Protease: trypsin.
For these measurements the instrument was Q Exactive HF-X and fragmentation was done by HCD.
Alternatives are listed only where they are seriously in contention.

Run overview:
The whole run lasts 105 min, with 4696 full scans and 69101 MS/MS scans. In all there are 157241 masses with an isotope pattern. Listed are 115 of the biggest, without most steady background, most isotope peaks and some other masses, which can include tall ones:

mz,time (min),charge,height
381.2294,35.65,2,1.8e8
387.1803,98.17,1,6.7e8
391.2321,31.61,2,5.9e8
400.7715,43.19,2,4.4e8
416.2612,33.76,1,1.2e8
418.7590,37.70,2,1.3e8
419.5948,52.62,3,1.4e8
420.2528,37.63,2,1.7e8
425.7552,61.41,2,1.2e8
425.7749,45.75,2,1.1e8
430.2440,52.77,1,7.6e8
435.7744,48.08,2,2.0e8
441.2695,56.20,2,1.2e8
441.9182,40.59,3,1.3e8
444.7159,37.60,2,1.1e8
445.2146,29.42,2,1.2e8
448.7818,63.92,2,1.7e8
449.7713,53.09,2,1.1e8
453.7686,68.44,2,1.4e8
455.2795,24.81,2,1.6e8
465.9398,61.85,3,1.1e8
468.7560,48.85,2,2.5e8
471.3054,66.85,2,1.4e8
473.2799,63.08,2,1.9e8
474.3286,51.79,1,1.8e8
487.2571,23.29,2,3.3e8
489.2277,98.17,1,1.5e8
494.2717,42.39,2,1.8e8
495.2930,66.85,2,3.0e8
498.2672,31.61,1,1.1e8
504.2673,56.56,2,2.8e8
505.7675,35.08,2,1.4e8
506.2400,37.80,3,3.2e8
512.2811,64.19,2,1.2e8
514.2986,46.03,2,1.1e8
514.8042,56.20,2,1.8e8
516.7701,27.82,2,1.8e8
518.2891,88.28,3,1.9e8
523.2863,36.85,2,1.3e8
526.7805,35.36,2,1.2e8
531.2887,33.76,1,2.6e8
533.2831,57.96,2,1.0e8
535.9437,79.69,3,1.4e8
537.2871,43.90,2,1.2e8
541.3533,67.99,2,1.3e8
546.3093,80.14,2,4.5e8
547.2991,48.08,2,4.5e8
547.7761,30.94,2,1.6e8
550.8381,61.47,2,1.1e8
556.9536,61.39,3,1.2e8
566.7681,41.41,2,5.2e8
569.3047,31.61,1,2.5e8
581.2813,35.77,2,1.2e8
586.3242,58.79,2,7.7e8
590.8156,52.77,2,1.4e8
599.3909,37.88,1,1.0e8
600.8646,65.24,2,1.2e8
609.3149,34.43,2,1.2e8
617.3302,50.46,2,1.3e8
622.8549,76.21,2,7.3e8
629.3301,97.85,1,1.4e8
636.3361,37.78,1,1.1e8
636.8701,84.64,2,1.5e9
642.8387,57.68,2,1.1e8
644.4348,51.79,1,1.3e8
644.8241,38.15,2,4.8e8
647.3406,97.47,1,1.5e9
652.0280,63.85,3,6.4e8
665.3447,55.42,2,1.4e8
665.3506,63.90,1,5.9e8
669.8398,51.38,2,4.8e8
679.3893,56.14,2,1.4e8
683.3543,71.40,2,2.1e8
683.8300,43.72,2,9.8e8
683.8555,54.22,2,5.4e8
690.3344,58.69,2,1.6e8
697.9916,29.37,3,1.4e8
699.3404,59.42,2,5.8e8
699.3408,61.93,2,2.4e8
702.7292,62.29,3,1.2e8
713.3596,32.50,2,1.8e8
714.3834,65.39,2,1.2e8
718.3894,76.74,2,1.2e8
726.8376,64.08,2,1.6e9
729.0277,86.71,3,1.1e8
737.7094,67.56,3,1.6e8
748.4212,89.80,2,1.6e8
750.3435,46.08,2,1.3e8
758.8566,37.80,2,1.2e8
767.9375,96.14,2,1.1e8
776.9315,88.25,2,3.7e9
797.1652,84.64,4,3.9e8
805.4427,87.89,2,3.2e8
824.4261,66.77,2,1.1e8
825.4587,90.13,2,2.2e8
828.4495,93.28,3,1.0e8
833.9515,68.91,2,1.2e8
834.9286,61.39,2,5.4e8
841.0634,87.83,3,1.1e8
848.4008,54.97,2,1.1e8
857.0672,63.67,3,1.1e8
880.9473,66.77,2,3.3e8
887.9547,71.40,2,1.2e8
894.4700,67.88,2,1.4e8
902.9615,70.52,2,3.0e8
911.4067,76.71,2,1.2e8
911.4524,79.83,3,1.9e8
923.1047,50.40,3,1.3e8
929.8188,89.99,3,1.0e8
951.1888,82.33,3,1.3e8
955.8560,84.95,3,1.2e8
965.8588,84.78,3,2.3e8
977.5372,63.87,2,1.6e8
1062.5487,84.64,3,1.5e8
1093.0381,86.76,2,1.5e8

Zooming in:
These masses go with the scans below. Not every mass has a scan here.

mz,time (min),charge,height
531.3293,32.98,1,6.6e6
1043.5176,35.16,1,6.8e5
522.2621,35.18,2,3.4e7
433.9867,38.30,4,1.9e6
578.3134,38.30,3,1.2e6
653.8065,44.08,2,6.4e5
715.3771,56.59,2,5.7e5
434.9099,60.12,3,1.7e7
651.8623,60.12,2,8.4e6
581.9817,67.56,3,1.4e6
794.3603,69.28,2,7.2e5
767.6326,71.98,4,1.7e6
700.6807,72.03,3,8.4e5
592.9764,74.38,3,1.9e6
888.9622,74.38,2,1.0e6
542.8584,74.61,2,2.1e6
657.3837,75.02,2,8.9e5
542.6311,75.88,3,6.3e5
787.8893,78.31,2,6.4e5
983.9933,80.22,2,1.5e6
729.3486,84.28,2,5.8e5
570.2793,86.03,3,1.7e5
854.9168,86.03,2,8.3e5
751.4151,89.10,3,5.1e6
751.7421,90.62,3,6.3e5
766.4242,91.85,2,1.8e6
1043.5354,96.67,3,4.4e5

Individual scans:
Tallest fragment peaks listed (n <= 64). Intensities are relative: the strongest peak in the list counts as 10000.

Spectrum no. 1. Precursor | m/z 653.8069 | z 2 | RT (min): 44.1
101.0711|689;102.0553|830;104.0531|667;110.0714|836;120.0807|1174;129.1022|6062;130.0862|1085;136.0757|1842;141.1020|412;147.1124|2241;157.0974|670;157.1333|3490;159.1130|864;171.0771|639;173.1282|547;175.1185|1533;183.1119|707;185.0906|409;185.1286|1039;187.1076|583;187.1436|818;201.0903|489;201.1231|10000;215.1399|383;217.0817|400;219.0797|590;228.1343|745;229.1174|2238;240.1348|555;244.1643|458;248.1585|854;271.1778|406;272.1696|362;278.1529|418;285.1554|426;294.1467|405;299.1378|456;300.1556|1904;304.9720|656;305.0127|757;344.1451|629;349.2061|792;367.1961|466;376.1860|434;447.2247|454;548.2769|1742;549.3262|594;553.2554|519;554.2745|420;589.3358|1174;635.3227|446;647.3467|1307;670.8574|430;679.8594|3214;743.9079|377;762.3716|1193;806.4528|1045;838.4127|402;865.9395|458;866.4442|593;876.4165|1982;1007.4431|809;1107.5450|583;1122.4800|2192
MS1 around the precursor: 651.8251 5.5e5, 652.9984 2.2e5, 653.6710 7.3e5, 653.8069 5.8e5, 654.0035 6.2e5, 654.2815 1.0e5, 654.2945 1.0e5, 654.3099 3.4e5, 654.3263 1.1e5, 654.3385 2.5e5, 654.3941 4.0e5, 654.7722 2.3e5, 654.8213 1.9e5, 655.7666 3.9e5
Ions assigned: imm. M (104.0531) | a2 (157.1333) | y1 (175.1185) | b2 (185.1286) | b3 (300.1556) | y4 (447.2247) | y5 (548.2769) | y6 (647.3467) | y7 (762.3716) | y8 (876.4165) | y9 (1007.4431) | y10 (1122.4800)
Candidate: AIDMNDVTANSR 99%

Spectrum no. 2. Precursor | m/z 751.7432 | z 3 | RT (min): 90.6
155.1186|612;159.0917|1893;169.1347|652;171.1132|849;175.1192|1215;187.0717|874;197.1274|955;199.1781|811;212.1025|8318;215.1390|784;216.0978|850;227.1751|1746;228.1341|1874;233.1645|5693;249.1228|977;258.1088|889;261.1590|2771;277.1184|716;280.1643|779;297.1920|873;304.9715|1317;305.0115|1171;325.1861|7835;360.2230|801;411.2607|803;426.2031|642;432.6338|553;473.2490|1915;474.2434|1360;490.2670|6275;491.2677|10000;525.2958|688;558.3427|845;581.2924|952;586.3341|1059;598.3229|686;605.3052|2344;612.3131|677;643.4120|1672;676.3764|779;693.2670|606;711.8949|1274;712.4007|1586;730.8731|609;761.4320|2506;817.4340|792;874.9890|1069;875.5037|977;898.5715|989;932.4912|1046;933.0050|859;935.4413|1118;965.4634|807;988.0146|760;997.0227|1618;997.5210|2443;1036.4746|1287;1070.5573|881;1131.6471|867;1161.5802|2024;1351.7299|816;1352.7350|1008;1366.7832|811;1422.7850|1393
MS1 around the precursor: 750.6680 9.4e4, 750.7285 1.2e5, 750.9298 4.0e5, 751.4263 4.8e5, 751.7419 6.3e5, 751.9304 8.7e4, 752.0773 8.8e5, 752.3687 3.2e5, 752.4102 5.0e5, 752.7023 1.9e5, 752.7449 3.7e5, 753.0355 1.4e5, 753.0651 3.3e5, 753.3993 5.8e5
Ions assigned: internal GGI (228.1341) | a2 (233.1645) | b2 (261.1590) | y3 (360.2230) | y13 2+ (676.3764) | y14 2+ (711.8949) | y14 2+ isotope (712.4007) | y15 2+ (761.4320) | y18 2+ (874.9890) | y19 2+ (932.4912) | y20-H2O 2+ (988.0146) | y20 2+ (997.0227) | y20 2+ isotope (997.5210) | y21 2+ (1070.5573) | y13 (1351.7299) | y13 isotope (1352.7350) | y14 (1422.7850)
Candidate: IFEN(deam)GGIVAAVC(cam)HGVVGLVNVK 85% / another sequence or form 15%

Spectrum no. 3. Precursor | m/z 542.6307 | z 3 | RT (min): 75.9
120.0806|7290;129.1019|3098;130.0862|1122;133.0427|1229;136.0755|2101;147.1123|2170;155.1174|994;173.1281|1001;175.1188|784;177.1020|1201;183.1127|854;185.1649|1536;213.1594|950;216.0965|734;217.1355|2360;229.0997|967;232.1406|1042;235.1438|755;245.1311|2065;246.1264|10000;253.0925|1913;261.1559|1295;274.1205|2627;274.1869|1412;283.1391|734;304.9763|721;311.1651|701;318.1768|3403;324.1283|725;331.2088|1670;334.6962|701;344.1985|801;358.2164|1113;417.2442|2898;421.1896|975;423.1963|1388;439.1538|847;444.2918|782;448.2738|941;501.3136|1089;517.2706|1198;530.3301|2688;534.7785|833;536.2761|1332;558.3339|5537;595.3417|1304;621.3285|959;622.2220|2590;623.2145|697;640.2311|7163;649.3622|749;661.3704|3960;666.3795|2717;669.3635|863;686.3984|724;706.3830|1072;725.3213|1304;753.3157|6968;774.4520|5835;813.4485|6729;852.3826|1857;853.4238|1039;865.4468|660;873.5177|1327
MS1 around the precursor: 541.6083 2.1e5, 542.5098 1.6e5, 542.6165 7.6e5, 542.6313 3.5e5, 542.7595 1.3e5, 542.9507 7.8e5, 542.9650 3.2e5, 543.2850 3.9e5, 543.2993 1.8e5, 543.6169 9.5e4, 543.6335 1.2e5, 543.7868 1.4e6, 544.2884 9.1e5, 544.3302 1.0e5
Ions assigned: imm. F (120.0806) | y1 (175.1188) | y2 (232.1406) | y3 (331.2088) | b4 (423.1963) | y4 (444.2918) | y5 (501.3136) | b10 2+ (534.7785) | b5 (536.2761) | y6 (558.3339) | b6 (649.3622) | y7-NH3 (669.3635) | y7 (686.3984) | b7 (706.3830)
Candidate: DGIHLIGFSQGGLVGR 99%

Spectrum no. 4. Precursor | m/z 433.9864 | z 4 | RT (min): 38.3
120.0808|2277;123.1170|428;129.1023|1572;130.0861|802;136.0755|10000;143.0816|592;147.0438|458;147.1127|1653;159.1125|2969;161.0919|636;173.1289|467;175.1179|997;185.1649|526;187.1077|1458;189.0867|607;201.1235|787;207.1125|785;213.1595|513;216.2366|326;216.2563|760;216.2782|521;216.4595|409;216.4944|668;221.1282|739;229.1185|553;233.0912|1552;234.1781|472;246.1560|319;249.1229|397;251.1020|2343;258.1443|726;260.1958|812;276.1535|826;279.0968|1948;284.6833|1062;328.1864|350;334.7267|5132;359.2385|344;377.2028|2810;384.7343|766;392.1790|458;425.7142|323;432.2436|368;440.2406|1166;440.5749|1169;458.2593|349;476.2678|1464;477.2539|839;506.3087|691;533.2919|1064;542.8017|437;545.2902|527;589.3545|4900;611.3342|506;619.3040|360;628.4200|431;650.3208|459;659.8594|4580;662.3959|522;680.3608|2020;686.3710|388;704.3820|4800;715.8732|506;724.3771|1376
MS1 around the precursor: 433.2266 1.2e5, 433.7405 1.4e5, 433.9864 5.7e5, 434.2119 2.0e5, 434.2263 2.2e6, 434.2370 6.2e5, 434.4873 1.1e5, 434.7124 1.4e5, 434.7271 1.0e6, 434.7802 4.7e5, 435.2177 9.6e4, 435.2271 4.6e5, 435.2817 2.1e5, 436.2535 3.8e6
Ions assigned: imm. F (120.0808) | a2 (159.1125) | y1 (175.1179) | b2 (187.1077) | y2 (246.1560) | y3 (359.2385) | y11 3+ (440.2406) | y11 3+ isotope (440.5749) | y4 (506.3087) | y9 2+ (542.8017) | y14 3+ (545.2902) | y10 2+ (611.3342) | y11 2+ (659.8594) | y6 (662.3959) | y12-NH3 2+ (715.8732) | y12 2+ (724.3771)
Candidate: VSVEPHRHEGVFIAR 99%

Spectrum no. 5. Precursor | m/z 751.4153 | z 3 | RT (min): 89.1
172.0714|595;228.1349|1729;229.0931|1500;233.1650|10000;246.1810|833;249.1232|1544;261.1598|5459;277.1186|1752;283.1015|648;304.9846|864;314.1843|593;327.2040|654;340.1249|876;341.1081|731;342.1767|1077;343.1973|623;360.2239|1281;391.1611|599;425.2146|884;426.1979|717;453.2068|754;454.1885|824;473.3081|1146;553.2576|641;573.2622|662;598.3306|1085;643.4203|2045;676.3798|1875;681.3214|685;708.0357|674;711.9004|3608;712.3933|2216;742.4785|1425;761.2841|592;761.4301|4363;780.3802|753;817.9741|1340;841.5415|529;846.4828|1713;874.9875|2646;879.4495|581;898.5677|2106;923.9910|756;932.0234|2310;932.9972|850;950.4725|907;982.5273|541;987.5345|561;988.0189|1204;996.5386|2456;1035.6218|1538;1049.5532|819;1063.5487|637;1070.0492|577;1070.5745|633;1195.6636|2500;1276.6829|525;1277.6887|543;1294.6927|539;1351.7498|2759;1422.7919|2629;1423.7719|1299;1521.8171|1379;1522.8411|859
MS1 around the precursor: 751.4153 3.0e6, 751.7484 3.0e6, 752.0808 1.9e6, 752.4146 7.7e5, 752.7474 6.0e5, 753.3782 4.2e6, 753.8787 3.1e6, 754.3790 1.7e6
Against scan 2, this peptide measures about 0.98 Da lighter. Recurring here: that scan's b2, y3, y13, y13 2+, y14, y14 2+, y15 2+ and y18 2+. Shifted by that mass, divided by the ion's charge: that scan's y20 2+ to 996.5386.
Ions assigned: internal NG (172.0714) | internal GGI (228.1349) | internal NGG (229.0931) | a2 (233.1650) | y2 (246.1810) | internal FE-CO (249.1232) | b2 (261.1598) | internal FE (277.1186) | internal LVN (327.2040) | internal NGGI (342.1767) | y3-NH3 (343.1973) | y3 (360.2239) | internal FEN (391.1611) | internal VC(cam)HG (454.1885) | y13 2+ (676.3798) | y14 2+ (711.9004) | y15 2+ (761.4301) | y16 2+ (817.9741) | y17 2+ (846.4828) | y18 2+ (874.9875) | y19 2+ (932.0234) | y20-H2O 2+ (987.5345) | y20-NH3 2+ (988.0189) | y20 2+ (996.5386) | y13 (1351.7498) | y14 (1422.7919)
Candidate: IFENGGIVAAVC(cam)HGVVGLVNVK 90%

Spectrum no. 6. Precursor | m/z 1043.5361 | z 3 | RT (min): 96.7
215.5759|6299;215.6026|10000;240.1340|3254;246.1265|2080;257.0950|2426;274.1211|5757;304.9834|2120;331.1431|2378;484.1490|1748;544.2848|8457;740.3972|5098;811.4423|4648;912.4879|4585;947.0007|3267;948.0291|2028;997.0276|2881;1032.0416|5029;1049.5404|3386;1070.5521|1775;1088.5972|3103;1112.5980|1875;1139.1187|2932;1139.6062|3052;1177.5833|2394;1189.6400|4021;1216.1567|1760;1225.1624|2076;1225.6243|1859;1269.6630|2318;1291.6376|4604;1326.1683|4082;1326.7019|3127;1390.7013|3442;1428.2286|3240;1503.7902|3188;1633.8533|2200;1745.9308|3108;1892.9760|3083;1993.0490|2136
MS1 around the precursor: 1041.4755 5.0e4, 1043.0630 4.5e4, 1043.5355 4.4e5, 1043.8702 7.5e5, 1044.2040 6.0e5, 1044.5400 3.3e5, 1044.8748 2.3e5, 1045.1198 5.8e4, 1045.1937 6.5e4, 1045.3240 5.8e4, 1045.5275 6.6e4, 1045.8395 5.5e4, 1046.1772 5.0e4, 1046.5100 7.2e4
Ions assigned: y4-NH3 2+ (215.6026) | a2 (246.1265) | b2 (274.1211) | b3 (331.1431) | y5 (544.2848) | y7 (740.3972) | y8 (811.4423) | y9 (912.4879) | y17 2+ (947.0007) | y19 2+ (1032.0416) | y10 (1049.5404) | y20 2+ (1088.5972) | y21 2+ (1139.1187) | y22 2+ (1189.6400) | y23-H2O 2+ (1216.1567) | y23 2+ (1225.1624) | y12 (1291.6376) | y25 2+ (1326.1683) | y13 (1390.7013) | y27 2+ (1428.2286) | y14 (1503.7902) | y16 (1745.9308) | y17 (1892.9760)
Candidate: LC(cam)GFDSATTLAVFLEIVNQHTAPVPQGSR 99%

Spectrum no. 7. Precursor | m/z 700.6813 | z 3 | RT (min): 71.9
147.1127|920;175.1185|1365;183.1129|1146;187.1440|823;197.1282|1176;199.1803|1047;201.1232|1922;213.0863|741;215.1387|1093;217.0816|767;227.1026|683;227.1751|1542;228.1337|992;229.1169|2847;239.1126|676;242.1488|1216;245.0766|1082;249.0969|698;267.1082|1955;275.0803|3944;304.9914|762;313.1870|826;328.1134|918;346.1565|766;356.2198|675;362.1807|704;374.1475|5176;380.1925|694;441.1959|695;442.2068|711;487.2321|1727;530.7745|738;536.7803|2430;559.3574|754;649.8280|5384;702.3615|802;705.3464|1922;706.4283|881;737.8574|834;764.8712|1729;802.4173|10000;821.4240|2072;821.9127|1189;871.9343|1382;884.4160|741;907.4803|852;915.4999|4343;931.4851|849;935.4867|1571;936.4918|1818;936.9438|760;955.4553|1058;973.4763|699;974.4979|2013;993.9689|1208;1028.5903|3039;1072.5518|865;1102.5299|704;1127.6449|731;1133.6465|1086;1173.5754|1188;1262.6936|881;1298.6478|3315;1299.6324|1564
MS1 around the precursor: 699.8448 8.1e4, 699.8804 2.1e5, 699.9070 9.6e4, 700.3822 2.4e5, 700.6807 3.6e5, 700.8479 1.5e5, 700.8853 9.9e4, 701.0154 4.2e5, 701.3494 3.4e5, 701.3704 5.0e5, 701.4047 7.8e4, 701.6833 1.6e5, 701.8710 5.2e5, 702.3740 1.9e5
Ions assigned: y1 (175.1185) | a2 (201.1232) | b2 (229.1169) | b4-H2O (441.1959) | y9 2+ (536.7803) | y5 (559.3574) | y11 2+ (649.8280) | y12-H2O 2+ (705.3464) | y6 (706.4283) | y13 2+ (764.8712) | y14 2+ (821.4240) | y15 2+ (871.9343) | y8 (935.4867) | y8 isotope (936.4918) | y17 2+ (993.9689) | y9 (1072.5518) | y11 (1298.6478)
Candidate: LDETLTEPQ(deam)HNDFLSLAR 95%

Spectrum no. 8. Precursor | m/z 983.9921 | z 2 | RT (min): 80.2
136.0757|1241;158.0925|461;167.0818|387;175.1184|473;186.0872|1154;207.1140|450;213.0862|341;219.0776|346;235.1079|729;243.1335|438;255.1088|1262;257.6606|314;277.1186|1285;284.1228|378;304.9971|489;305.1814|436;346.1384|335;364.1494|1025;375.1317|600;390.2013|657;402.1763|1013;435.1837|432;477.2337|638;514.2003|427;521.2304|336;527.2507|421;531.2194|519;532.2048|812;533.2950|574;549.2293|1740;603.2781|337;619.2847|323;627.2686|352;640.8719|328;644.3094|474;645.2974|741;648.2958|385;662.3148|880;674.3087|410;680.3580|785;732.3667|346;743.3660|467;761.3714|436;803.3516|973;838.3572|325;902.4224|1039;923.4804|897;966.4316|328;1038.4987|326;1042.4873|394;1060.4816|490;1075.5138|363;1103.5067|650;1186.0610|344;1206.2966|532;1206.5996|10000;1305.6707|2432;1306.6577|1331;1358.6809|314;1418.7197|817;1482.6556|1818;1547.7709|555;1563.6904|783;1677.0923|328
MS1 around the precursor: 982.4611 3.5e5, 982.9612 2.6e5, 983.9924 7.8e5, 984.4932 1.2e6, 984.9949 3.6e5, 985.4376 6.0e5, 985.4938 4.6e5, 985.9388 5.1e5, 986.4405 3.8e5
Ions assigned: a2 (158.0925) | b2 (186.0872) | internal SF-CO (207.1140) | internal SF (235.1079) | internal EI (243.1335) | b3-H2O (255.1088) | internal FE (277.1186) | internal PAD (284.1228) | y3 (305.1814) | internal SFE-H2O (346.1384) | internal SFE (364.1494) | internal FEI (390.2013) | b4-H2O (402.1763) | internal ASFE (435.1837) | internal SFEI (477.2337) | a5 (521.2304) | b5-H2O (531.2194) | b5-NH3 (532.2048) | y5 (533.2950) | b5 (549.2293) | b6-H2O (644.3094) | b6-NH3 (645.2974) | b6 (662.3148) | y6 (680.3580) | b7-H2O (743.3660) | b7 (761.3714) | y9 (923.4804) | y10 (1038.4987) | y12 (1206.5996) | y13 (1305.6707) | y15 (1547.7709)
Candidate: NASFEIVPADSGVFEVSAK 99%

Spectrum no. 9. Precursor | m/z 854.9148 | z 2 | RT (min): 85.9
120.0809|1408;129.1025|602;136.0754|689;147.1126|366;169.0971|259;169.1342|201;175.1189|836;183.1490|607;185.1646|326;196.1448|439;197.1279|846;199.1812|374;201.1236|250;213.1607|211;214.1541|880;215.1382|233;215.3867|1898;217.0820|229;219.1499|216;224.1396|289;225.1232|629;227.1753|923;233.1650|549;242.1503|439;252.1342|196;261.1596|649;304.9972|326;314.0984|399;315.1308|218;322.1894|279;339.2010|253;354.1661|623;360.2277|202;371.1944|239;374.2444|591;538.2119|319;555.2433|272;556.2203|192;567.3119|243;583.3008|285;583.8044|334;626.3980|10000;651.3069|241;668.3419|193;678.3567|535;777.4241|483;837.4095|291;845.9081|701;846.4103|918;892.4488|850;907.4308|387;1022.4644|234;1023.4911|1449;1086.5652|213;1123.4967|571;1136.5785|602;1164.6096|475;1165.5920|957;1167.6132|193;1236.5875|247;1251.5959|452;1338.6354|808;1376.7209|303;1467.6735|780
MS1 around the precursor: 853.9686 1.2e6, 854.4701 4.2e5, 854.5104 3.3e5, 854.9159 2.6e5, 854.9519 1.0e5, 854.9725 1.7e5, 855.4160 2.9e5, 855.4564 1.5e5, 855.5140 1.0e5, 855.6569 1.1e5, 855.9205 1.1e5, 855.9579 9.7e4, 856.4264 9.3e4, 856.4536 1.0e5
Ions assigned: imm. F (120.0809) | y1 (175.1189) | a2 (214.1541) | b2-H2O (224.1396) | b2-NH3 (225.1232) | b2 (242.1503) | y2 (322.1894) | b3-NH3 (354.1661) | b3 (371.1944) | b5-H2O (555.2433) | b5-NH3 (556.2203) | y5 (678.3567) | y6 (777.4241) | precursor-H2O 2+ (845.9081) | precursor-NH3 2+ (846.4103) | y7 (892.4488) | y8 (1023.4911) | y9 (1136.5785) | y10 (1251.5959) | y11 (1338.6354) | y12 (1467.6735)
Candidate: QLESDIMDVNEIFR 99%

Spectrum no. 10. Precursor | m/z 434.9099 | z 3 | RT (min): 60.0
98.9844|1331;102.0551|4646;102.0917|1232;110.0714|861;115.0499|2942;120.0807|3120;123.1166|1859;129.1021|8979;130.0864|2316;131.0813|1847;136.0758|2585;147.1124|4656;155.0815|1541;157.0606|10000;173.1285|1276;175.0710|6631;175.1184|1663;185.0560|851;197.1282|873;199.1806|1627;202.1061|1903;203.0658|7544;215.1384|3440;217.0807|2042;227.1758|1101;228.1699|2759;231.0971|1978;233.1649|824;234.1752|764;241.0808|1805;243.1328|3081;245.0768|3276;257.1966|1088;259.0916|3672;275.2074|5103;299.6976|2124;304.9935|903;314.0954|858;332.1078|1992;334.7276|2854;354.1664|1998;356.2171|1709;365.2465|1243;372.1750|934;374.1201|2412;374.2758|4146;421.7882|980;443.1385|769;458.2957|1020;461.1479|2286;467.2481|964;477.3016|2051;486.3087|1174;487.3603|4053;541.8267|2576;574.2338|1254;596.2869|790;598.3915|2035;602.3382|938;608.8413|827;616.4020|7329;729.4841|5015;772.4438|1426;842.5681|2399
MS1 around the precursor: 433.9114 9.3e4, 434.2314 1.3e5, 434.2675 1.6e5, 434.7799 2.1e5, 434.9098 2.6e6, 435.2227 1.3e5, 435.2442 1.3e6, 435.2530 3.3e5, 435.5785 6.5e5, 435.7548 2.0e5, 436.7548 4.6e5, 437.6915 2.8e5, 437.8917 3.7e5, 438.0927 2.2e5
Ions assigned: imm. E (102.0551) | y1-H2O (129.1021) | y1-NH3 (130.0864) | y1 (147.1124) | a2 (175.0710) | b2-H2O (185.0560) | internal LL-CO (199.1806) | b2 (203.0658) | internal EL-CO (215.1384) | internal DE-CO (217.0807) | internal LL (227.1758) | internal VK (228.1699) | internal EE-CO (231.0971) | internal EE-H2O (241.0808) | internal EL (243.1328) | internal DE (245.0768) | y2-H2O (257.1966) | internal EE (259.0916) | y2 (275.2074) | y5-H2O 2+ (299.6976) | b3-H2O (314.0954) | b3 (332.1078) | internal EEL-H2O (354.1664) | internal ELL (356.2171) | y6 2+ (365.2465) | internal EEL (372.1750) | internal DEE (374.1201) | y3 (374.2758) | y7 2+ (421.7882) | b4-H2O (443.1385) | b4 (461.1479) | y8-H2O 2+ (477.3016) | y8 2+ (486.3087) | y4 (487.3603) | y9-H2O 2+ (541.8267) | b5 (574.2338) | y5-H2O (598.3915) | y5 (616.4020) | y6 (729.4841) | y7 (842.5681)
Candidate: SDEELLEIVKK 99%

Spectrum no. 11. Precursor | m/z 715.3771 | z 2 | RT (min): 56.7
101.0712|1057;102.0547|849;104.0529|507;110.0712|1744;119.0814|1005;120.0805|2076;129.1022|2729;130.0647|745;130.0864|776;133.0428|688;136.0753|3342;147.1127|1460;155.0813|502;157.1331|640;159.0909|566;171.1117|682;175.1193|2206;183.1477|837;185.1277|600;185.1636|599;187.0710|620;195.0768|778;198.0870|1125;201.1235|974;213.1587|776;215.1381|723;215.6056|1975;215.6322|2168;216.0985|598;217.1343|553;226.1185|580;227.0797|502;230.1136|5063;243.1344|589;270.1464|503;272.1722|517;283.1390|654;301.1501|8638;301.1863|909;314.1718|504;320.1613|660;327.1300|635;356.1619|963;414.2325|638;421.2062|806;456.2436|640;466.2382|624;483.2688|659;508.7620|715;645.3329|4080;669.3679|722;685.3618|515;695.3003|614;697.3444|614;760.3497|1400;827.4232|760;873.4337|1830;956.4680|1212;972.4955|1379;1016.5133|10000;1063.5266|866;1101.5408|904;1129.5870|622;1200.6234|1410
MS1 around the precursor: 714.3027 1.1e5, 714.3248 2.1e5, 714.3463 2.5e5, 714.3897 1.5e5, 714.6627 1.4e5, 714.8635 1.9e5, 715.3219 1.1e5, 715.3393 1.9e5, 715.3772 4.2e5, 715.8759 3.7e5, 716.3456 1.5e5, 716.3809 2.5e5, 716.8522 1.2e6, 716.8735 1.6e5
Ions assigned: no ion series assigned
Candidate: no peptide assigned

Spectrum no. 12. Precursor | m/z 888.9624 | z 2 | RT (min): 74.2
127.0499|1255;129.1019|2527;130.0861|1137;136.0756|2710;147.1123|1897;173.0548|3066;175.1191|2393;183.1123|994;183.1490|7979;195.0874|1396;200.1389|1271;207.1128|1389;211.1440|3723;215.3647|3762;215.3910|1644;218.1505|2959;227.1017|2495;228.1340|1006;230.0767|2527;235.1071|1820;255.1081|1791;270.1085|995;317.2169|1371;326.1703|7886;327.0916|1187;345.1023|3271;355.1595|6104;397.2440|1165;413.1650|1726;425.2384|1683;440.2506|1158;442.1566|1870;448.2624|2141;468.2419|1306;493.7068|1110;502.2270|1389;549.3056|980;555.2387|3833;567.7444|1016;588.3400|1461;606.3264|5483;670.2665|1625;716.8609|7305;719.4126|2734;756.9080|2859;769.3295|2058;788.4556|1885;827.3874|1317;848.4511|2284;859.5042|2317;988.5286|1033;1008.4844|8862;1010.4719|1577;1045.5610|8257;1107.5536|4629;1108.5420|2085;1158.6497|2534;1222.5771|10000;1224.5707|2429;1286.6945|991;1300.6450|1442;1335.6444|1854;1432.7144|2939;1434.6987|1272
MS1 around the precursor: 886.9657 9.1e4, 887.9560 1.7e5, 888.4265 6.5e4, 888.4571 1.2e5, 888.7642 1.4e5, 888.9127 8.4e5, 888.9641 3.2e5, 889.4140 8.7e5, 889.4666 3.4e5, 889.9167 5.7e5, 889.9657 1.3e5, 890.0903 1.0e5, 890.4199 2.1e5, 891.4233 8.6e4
Ions assigned: imm. Y (136.0756) | y1 (175.1191) | y5 (588.3400) | y14 2+ (756.9080) | y7 (788.4556) | y8 (859.5042) | y9 (988.5286) | y10 (1045.5610) | y11 (1158.6497) | y12 (1286.6945)
Candidate: YTPEQIGEATVTALQR 99%
Apparently also in the isolation window: GDGDPIDVC(cam)EIGTMVAK (2+, m/z 888.91): y1 (147.1123) | b2 (173.0548) | y2 (218.1505) | b3 (230.0767) | y3 (317.2169) | b4 (345.1023) | b5 (442.1566) | y5 (549.3056) | b6 (555.2387) | y6 (606.3264) | b7 (670.2665) | y7 (719.4126) | b8 (769.3295) | y8 (848.4511) | y9 (1008.4844) | y10 (1107.5536) | y11 (1222.5771) | y13 (1432.7144)

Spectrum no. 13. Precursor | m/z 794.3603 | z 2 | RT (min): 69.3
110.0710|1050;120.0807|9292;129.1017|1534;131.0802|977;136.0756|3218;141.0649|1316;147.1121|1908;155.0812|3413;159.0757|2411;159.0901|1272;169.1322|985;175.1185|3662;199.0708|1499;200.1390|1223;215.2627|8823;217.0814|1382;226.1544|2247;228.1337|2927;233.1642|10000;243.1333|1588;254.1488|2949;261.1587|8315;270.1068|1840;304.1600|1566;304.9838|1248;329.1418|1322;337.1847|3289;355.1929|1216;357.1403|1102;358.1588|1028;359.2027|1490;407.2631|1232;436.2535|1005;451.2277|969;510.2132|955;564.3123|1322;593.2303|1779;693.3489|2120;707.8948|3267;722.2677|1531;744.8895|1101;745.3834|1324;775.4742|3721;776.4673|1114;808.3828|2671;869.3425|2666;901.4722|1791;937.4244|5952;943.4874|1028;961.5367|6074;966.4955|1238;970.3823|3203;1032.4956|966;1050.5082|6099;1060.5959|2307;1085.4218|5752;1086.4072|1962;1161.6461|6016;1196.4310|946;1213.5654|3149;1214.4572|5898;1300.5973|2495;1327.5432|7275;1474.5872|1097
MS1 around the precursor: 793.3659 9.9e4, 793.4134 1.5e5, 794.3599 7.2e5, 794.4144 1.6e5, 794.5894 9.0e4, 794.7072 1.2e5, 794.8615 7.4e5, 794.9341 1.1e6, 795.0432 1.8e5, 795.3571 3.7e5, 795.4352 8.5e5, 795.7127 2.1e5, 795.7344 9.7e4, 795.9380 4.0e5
Ions assigned: imm. F (120.0807) | y1 (175.1185) | a2 (233.1642) | b2 (261.1587) | y2 (304.1600) | internal LED (358.1588) | y4 (593.2303) | y5 (722.2677) | y6 (869.3425) | y7 (970.3823) | y8 (1085.4218) | y9-H2O (1196.4310) | y9 (1214.4572) | y10 (1327.5432)
Candidate: IFLEDTFEC(cam)EER 90%

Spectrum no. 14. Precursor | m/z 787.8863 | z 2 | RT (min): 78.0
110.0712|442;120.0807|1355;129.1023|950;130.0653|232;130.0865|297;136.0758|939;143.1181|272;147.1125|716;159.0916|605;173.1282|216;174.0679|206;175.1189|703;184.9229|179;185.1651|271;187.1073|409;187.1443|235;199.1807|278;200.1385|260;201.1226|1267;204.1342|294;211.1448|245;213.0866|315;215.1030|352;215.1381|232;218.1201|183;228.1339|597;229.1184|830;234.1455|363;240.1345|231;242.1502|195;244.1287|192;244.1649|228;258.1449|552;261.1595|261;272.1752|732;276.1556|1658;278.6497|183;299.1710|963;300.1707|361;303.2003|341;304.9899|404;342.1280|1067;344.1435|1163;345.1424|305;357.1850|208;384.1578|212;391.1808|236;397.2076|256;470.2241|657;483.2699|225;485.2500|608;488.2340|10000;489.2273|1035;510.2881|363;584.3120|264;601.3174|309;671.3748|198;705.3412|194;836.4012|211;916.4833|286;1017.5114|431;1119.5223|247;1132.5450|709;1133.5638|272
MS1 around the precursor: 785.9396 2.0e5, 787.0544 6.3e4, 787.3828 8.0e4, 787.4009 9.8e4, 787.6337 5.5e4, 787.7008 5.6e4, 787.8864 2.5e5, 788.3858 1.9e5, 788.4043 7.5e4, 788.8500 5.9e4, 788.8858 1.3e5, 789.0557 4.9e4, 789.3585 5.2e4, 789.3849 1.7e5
Ions assigned: imm. F (120.0807) | y1-H2O (129.1023) | y1-NH3 (130.0865) | imm. Y (136.0758) | y1 (147.1125) | a2 (201.1226) | b2 (229.1184) | y2 (234.1455) | b3 (344.1435) | y3 (397.2076) | y4 (510.2881) | y8 (916.4833) | y9 (1017.5114) | y10 (1132.5450)
Candidate: DLDVDTATSFLYSK 95%

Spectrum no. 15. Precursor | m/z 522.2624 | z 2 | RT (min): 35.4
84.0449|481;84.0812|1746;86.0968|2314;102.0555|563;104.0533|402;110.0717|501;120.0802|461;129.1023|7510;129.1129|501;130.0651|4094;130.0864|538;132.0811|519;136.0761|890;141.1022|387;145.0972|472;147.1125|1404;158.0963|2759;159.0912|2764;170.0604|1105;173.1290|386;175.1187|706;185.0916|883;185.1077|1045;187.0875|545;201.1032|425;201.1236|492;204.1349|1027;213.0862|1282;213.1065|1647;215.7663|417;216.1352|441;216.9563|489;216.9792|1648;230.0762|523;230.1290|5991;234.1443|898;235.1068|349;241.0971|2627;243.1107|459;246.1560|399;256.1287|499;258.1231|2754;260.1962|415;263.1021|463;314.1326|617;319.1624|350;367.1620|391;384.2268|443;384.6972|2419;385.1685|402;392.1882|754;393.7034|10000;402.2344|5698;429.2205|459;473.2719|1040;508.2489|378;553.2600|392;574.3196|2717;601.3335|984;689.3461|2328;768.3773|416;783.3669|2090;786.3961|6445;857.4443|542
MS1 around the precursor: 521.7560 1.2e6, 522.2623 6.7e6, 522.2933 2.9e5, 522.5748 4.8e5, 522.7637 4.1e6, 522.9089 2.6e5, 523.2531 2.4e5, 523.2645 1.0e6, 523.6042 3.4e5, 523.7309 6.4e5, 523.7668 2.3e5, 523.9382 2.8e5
Ions assigned: imm. K-NH3 (84.0812) | y1-H2O (129.1023) | y1-NH3 (130.0864) | y1 (147.1125) | imm. W (159.0912) | internal PD-CO (185.0916) | internal PD (213.0862) | y2-H2O (216.1352) | a2 (230.1290) | y2 (234.1443) | internal PAS (256.1287) | b2 (258.1231) | internal PDT (314.1326) | y4-H2O (384.2268) | y8-H2O 2+ (384.6972) | internal APDT (385.1685) | y8 2+ (393.7034) | y4 (402.2344) | y9 2+ (429.2205) | y5 (473.2719) | internal PDTAPA (553.2600) | y6 (574.3196) | y7 (689.3461) | y8 (786.3961)
Candidate: WAPDTAPASK 99%

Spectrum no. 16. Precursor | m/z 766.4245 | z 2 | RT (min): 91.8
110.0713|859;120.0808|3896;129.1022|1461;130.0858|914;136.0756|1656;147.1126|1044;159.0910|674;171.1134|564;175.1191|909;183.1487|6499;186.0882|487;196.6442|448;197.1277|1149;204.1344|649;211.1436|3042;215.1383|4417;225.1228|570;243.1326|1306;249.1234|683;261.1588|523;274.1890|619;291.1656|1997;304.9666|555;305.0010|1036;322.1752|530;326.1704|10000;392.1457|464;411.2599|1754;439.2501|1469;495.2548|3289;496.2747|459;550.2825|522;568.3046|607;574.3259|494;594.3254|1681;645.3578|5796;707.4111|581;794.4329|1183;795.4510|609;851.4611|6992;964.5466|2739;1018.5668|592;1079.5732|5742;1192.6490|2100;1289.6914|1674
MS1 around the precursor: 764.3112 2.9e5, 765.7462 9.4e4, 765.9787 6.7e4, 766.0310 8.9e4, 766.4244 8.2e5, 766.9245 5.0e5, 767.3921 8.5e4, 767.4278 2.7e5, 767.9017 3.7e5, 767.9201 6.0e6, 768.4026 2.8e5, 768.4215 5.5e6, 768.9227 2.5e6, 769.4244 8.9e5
Ions assigned: imm. F (120.0808) | y1-H2O (129.1022) | y1-NH3 (130.0858) | y1 (147.1126) | internal IG (171.1134) | internal LP-CO (183.1487) | y2 (204.1344) | internal LP (211.1436) | a2 (215.1383) | b2-H2O (225.1228) | b2 (243.1326) | y3 (291.1656) | b3-H2O (322.1752) | internal PLD (326.1704) | y5 (495.2548) | internal PLDIG (496.2747) | b5-H2O (550.2825) | b5 (568.3046) | y6 (594.3254) | y13 2+ (645.3578) | y7 (707.4111) | y8 (794.4329) | y9 (851.4611) | y10 (964.5466) | y11 (1079.5732) | y12 (1192.6490)
Candidate: ELPLDIGSIVGFSGK 99%

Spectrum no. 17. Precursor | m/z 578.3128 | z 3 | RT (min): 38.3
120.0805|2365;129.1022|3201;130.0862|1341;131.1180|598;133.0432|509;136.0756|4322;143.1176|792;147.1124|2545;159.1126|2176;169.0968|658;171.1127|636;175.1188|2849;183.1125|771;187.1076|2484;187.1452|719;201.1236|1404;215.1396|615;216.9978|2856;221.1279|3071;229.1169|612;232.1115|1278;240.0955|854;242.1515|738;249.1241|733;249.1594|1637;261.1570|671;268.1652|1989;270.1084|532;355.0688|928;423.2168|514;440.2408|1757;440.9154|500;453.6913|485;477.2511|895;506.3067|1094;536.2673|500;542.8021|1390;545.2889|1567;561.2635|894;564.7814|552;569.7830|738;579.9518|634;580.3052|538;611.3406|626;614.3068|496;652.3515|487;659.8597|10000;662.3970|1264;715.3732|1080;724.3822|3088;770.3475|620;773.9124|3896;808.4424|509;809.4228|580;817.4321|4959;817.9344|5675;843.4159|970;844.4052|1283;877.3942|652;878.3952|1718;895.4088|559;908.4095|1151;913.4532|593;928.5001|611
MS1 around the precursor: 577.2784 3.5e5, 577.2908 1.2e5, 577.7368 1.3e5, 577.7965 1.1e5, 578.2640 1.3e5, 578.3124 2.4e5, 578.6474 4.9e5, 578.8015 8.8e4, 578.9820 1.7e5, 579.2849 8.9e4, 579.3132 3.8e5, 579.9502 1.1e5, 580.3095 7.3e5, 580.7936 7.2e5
The same neutral mass as scan 4, at another charge and at about the same time. Shared peaks include that scan's y1, y4, y6, y9 2+, y10 2+, y11 2+, y12 2+ and y14 3+.
Ions assigned: imm. F (120.0805) | a2 (159.1126) | b2-H2O (169.0968) | y1 (175.1188) | b2 (187.1076) | internal VE-CO (201.1236) | internal VE (229.1169) | b3-H2O (268.1652) | y4 (506.3067) | b9 2+ (536.2673) | y9 2+ (542.8021) | y14 3+ (545.2889) | b10 2+ (564.7814) | y10 2+ (611.3406) | b11 2+ (614.3068) | y11 2+ (659.8597) | y6 (662.3970) | y12-H2O 2+ (715.3732) | y12 2+ (724.3822) | y13 2+ (773.9124) | y14 2+ (817.4321) | y14 2+ isotope (817.9344) | y8 (928.5001)
Candidate: VSVEPHRHEGVFIAR 99%

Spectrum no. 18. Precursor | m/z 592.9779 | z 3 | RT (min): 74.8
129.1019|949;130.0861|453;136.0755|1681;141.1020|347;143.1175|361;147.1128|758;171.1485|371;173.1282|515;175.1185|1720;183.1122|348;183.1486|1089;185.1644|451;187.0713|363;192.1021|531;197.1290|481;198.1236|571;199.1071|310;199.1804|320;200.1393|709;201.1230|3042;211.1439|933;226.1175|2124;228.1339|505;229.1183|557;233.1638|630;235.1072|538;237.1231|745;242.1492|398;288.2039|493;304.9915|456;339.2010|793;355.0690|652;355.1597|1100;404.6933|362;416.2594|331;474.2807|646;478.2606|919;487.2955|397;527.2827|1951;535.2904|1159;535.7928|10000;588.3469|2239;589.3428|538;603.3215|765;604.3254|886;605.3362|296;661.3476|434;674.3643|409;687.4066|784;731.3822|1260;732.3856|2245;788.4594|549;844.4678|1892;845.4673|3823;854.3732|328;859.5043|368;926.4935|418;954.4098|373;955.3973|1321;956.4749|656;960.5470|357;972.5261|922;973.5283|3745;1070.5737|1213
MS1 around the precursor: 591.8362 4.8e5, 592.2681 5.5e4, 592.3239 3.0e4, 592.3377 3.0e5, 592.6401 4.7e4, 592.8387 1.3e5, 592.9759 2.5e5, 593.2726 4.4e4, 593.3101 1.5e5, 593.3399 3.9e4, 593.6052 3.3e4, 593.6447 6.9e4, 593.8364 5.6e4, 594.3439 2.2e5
Same neutral mass as scan 12, at another charge. The peaks in common include scan 12's y1, y5, y7 and y8.
Ions assigned: imm. Y (136.0755) | y1 (175.1185) | a2 (237.1231) | y3 (416.2594) | y4 (487.2955) | y5 (588.3469) | y6 (687.4066) | y7 (788.4594) | y8 (859.5043)
Candidate: YTPEQIGEATVTALQR 90%

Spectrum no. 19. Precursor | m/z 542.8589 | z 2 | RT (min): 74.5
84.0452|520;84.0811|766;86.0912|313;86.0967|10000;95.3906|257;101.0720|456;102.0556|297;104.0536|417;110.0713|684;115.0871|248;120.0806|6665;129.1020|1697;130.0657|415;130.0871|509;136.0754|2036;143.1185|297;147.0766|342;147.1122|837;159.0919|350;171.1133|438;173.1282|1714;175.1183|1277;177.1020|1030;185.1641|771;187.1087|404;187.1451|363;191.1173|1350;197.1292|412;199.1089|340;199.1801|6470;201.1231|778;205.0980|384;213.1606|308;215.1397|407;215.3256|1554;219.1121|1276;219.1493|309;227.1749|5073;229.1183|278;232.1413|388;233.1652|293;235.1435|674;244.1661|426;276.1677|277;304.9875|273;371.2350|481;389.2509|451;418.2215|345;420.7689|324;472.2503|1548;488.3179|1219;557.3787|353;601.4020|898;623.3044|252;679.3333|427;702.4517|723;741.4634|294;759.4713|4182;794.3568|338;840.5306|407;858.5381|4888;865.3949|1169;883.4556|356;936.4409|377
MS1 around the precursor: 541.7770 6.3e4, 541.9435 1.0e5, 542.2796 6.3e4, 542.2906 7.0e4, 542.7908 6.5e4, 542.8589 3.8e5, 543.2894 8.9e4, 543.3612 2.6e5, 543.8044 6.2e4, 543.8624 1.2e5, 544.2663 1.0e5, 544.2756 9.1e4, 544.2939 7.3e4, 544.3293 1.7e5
Ions assigned: imm. L/I (86.0967) | y1 (175.1183) | internal LV-CO (185.1641) | internal TI-CO (187.1451) | internal TI-H2O (197.1292) | a2 (199.1801) | internal LV (213.1606) | internal TI (215.1397) | b2 (227.1749) | y2 (276.1677) | y3-H2O (371.2350) | y3 (389.2509) | y8-H2O 2+ (420.7689) | y4 (488.3179) | y5 (601.4020) | y6 (702.4517) | y7-H2O (741.4634) | y7 (759.4713) | y8-H2O (840.5306) | y8 (858.5381)
Candidate: LLVGTIVLTR 99%

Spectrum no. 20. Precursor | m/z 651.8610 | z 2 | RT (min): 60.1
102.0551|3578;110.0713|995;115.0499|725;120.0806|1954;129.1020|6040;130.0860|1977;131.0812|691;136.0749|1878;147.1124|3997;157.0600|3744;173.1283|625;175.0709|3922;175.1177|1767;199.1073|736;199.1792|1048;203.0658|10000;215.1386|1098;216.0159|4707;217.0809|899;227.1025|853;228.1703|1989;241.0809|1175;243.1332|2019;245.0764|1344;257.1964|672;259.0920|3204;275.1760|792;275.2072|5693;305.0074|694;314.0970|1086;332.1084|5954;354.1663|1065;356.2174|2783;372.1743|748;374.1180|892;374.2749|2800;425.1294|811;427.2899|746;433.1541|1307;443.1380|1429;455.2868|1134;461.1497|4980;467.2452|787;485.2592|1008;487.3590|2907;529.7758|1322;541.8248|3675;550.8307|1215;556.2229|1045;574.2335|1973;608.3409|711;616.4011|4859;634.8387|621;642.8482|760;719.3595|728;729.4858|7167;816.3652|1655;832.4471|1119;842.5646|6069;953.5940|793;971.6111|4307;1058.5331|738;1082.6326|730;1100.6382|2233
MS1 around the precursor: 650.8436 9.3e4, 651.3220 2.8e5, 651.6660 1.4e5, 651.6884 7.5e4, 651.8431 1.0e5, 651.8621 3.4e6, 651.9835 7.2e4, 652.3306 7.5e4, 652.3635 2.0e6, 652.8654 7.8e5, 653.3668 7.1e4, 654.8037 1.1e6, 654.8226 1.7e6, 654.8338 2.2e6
Same neutral mass as scan 10, in a different charge state and at about the same time. Shared peaks include that scan's b5, y1, y2, y3, y4, y5, y6 and y7.
Ions assigned: imm. E (102.0551) | y1-H2O (129.1020) | y1-NH3 (130.0860) | y1 (147.1124) | a2 (175.0709) | b2 (203.0658) | internal EL-CO (215.1386) | internal DE-CO (217.0809) | internal VK (228.1703) | internal EE-H2O (241.0809) | internal EL (243.1332) | internal DE (245.0764) | y2-H2O (257.1964) | internal EE (259.0920) | y2 (275.2072) | b3-H2O (314.0970) | b3 (332.1084) | internal EEL-H2O (354.1663) | internal ELL (356.2174) | internal EEL (372.1743) | internal DEE (374.1180) | y3 (374.2749) | a4 (433.1541) | b4-H2O (443.1380) | internal LEIV (455.2868) | b4 (461.1497) | internal EELL (485.2592) | y4 (487.3590) | y9-H2O 2+ (541.8248) | y9 2+ (550.8307) | b5-H2O (556.2229) | b5 (574.2335) | y10 2+ (608.3409) | y5 (616.4011) | precursor-H2O 2+ (642.8482) | y6 (729.4858) | b7 (816.3652) | y7 (842.5646) | y8-H2O (953.5940) | y8 (971.6111) | y9-H2O (1082.6326)
Candidate: SDEELLEIVKK 99%

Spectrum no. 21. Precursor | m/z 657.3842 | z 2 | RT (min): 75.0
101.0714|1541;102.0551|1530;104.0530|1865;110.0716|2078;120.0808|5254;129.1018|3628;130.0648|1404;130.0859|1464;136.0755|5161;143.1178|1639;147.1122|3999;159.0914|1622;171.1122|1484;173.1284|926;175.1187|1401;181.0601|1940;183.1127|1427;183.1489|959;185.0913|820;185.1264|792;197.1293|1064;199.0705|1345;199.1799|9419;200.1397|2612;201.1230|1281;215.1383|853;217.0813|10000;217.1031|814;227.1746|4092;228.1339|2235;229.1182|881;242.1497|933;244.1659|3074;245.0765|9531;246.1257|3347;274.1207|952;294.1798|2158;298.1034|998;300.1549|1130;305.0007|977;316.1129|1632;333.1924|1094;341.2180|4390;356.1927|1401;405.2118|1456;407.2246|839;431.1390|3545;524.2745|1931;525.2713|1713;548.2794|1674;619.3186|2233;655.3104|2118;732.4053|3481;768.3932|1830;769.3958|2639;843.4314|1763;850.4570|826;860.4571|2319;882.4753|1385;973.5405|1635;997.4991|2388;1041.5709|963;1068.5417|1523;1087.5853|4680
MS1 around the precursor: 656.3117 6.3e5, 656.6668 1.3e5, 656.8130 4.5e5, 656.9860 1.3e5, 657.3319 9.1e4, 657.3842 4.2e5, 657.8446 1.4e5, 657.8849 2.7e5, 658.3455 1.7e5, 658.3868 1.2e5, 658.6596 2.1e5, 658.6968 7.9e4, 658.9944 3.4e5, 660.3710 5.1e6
Ions assigned: imm. Q (101.0714) | y1-H2O (129.1018) | y1-NH3 (130.0859) | y1 (147.1122) | imm. W (159.0914) | a2 (199.1799) | b2 (227.1746) | y2 (333.1924) | b3 (341.2180) | internal NLQ (356.1927) | y5 (548.2794) | y6 (619.3186) | y7 (732.4053) | y8-NH3 (843.4314) | y8 (860.4571) | y9 (973.5405) | y10 (1087.5853)
Candidate: IINLQLASGAWK 99%

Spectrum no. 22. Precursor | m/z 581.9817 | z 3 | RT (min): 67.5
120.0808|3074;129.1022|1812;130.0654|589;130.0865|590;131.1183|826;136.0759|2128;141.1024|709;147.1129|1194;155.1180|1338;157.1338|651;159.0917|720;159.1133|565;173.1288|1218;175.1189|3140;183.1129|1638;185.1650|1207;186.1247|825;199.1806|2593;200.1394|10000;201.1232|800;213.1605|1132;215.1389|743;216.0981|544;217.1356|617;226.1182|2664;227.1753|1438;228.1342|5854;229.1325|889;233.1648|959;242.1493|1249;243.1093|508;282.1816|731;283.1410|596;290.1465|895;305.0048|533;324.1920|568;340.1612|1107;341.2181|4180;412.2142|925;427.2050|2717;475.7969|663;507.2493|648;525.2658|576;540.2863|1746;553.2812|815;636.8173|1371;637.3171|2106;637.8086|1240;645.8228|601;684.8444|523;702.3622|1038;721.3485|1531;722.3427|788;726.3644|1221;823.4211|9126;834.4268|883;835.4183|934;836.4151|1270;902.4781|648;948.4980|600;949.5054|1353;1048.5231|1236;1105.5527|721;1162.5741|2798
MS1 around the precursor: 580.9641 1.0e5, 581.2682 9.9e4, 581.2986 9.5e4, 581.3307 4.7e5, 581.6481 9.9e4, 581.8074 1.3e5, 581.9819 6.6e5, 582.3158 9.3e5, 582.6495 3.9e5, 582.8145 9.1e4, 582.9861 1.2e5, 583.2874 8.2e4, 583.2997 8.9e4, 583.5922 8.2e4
Ions assigned: no ion series assigned
Candidate: unassigned

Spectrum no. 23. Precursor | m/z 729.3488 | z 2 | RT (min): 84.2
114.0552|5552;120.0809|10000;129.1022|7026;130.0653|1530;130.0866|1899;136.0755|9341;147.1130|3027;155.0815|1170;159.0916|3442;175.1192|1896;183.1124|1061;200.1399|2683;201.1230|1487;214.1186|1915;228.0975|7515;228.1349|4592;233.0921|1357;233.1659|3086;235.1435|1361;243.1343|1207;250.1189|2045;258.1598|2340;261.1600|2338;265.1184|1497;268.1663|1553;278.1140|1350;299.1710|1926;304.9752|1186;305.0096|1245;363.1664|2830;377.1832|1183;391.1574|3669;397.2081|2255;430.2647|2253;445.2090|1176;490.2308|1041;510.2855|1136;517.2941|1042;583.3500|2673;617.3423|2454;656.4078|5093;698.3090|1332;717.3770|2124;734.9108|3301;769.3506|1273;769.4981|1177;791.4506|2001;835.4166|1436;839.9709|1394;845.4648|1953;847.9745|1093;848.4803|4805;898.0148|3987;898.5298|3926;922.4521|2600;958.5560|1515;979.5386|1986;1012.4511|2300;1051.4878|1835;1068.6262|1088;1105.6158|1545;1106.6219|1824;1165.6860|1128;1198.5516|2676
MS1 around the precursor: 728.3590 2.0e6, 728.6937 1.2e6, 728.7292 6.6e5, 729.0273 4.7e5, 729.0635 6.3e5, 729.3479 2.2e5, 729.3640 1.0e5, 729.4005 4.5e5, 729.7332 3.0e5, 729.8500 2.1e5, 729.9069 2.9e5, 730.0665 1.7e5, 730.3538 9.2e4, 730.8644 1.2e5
Ions assigned: imm. F (120.0809) | y1-H2O (129.1022) | y1-NH3 (130.0866) | y1 (147.1130) | imm. W (159.0916) | a2 (200.1399) | b2 (228.1349) | b3 (299.1710) | y6 (698.3090) | y7 (769.3506) | y9 (1012.4511)
Candidate: LNAFGWATMGDFK 99%

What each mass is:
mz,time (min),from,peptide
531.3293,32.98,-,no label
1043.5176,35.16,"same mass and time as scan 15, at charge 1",WAPDTAPASK
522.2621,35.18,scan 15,WAPDTAPASK
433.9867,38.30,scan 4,VSVEPHRHEGVFIAR
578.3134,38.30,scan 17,VSVEPHRHEGVFIAR
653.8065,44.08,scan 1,AIDMNDVTANSR
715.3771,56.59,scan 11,no label
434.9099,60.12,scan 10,SDEELLEIVKK
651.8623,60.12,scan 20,SDEELLEIVKK
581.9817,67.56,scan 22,no label
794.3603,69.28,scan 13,IFLEDTFEC(cam)EER
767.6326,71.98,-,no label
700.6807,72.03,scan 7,LDETLTEPQ(deam)HNDFLSLAR
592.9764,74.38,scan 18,YTPEQIGEATVTALQR
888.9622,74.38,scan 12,YTPEQIGEATVTALQR
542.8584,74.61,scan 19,LLVGTIVLTR
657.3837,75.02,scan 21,IINLQLASGAWK
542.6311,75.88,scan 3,DGIHLIGFSQGGLVGR
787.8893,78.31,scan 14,DLDVDTATSFLYSK
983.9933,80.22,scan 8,NASFEIVPADSGVFEVSAK
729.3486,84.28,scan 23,LNAFGWATMGDFK
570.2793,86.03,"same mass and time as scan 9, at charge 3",QLESDIMDVNEIFR
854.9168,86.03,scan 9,QLESDIMDVNEIFR
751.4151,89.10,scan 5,IFENGGIVAAVC(cam)HGVVGLVNVK
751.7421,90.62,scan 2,IFEN(deam)GGIVAAVC(cam)HGVVGLVNVK
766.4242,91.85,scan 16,ELPLDIGSIVGFSGK
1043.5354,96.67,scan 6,LC(cam)GFDSATTLAVFLEIVNQHTAPVPQGSR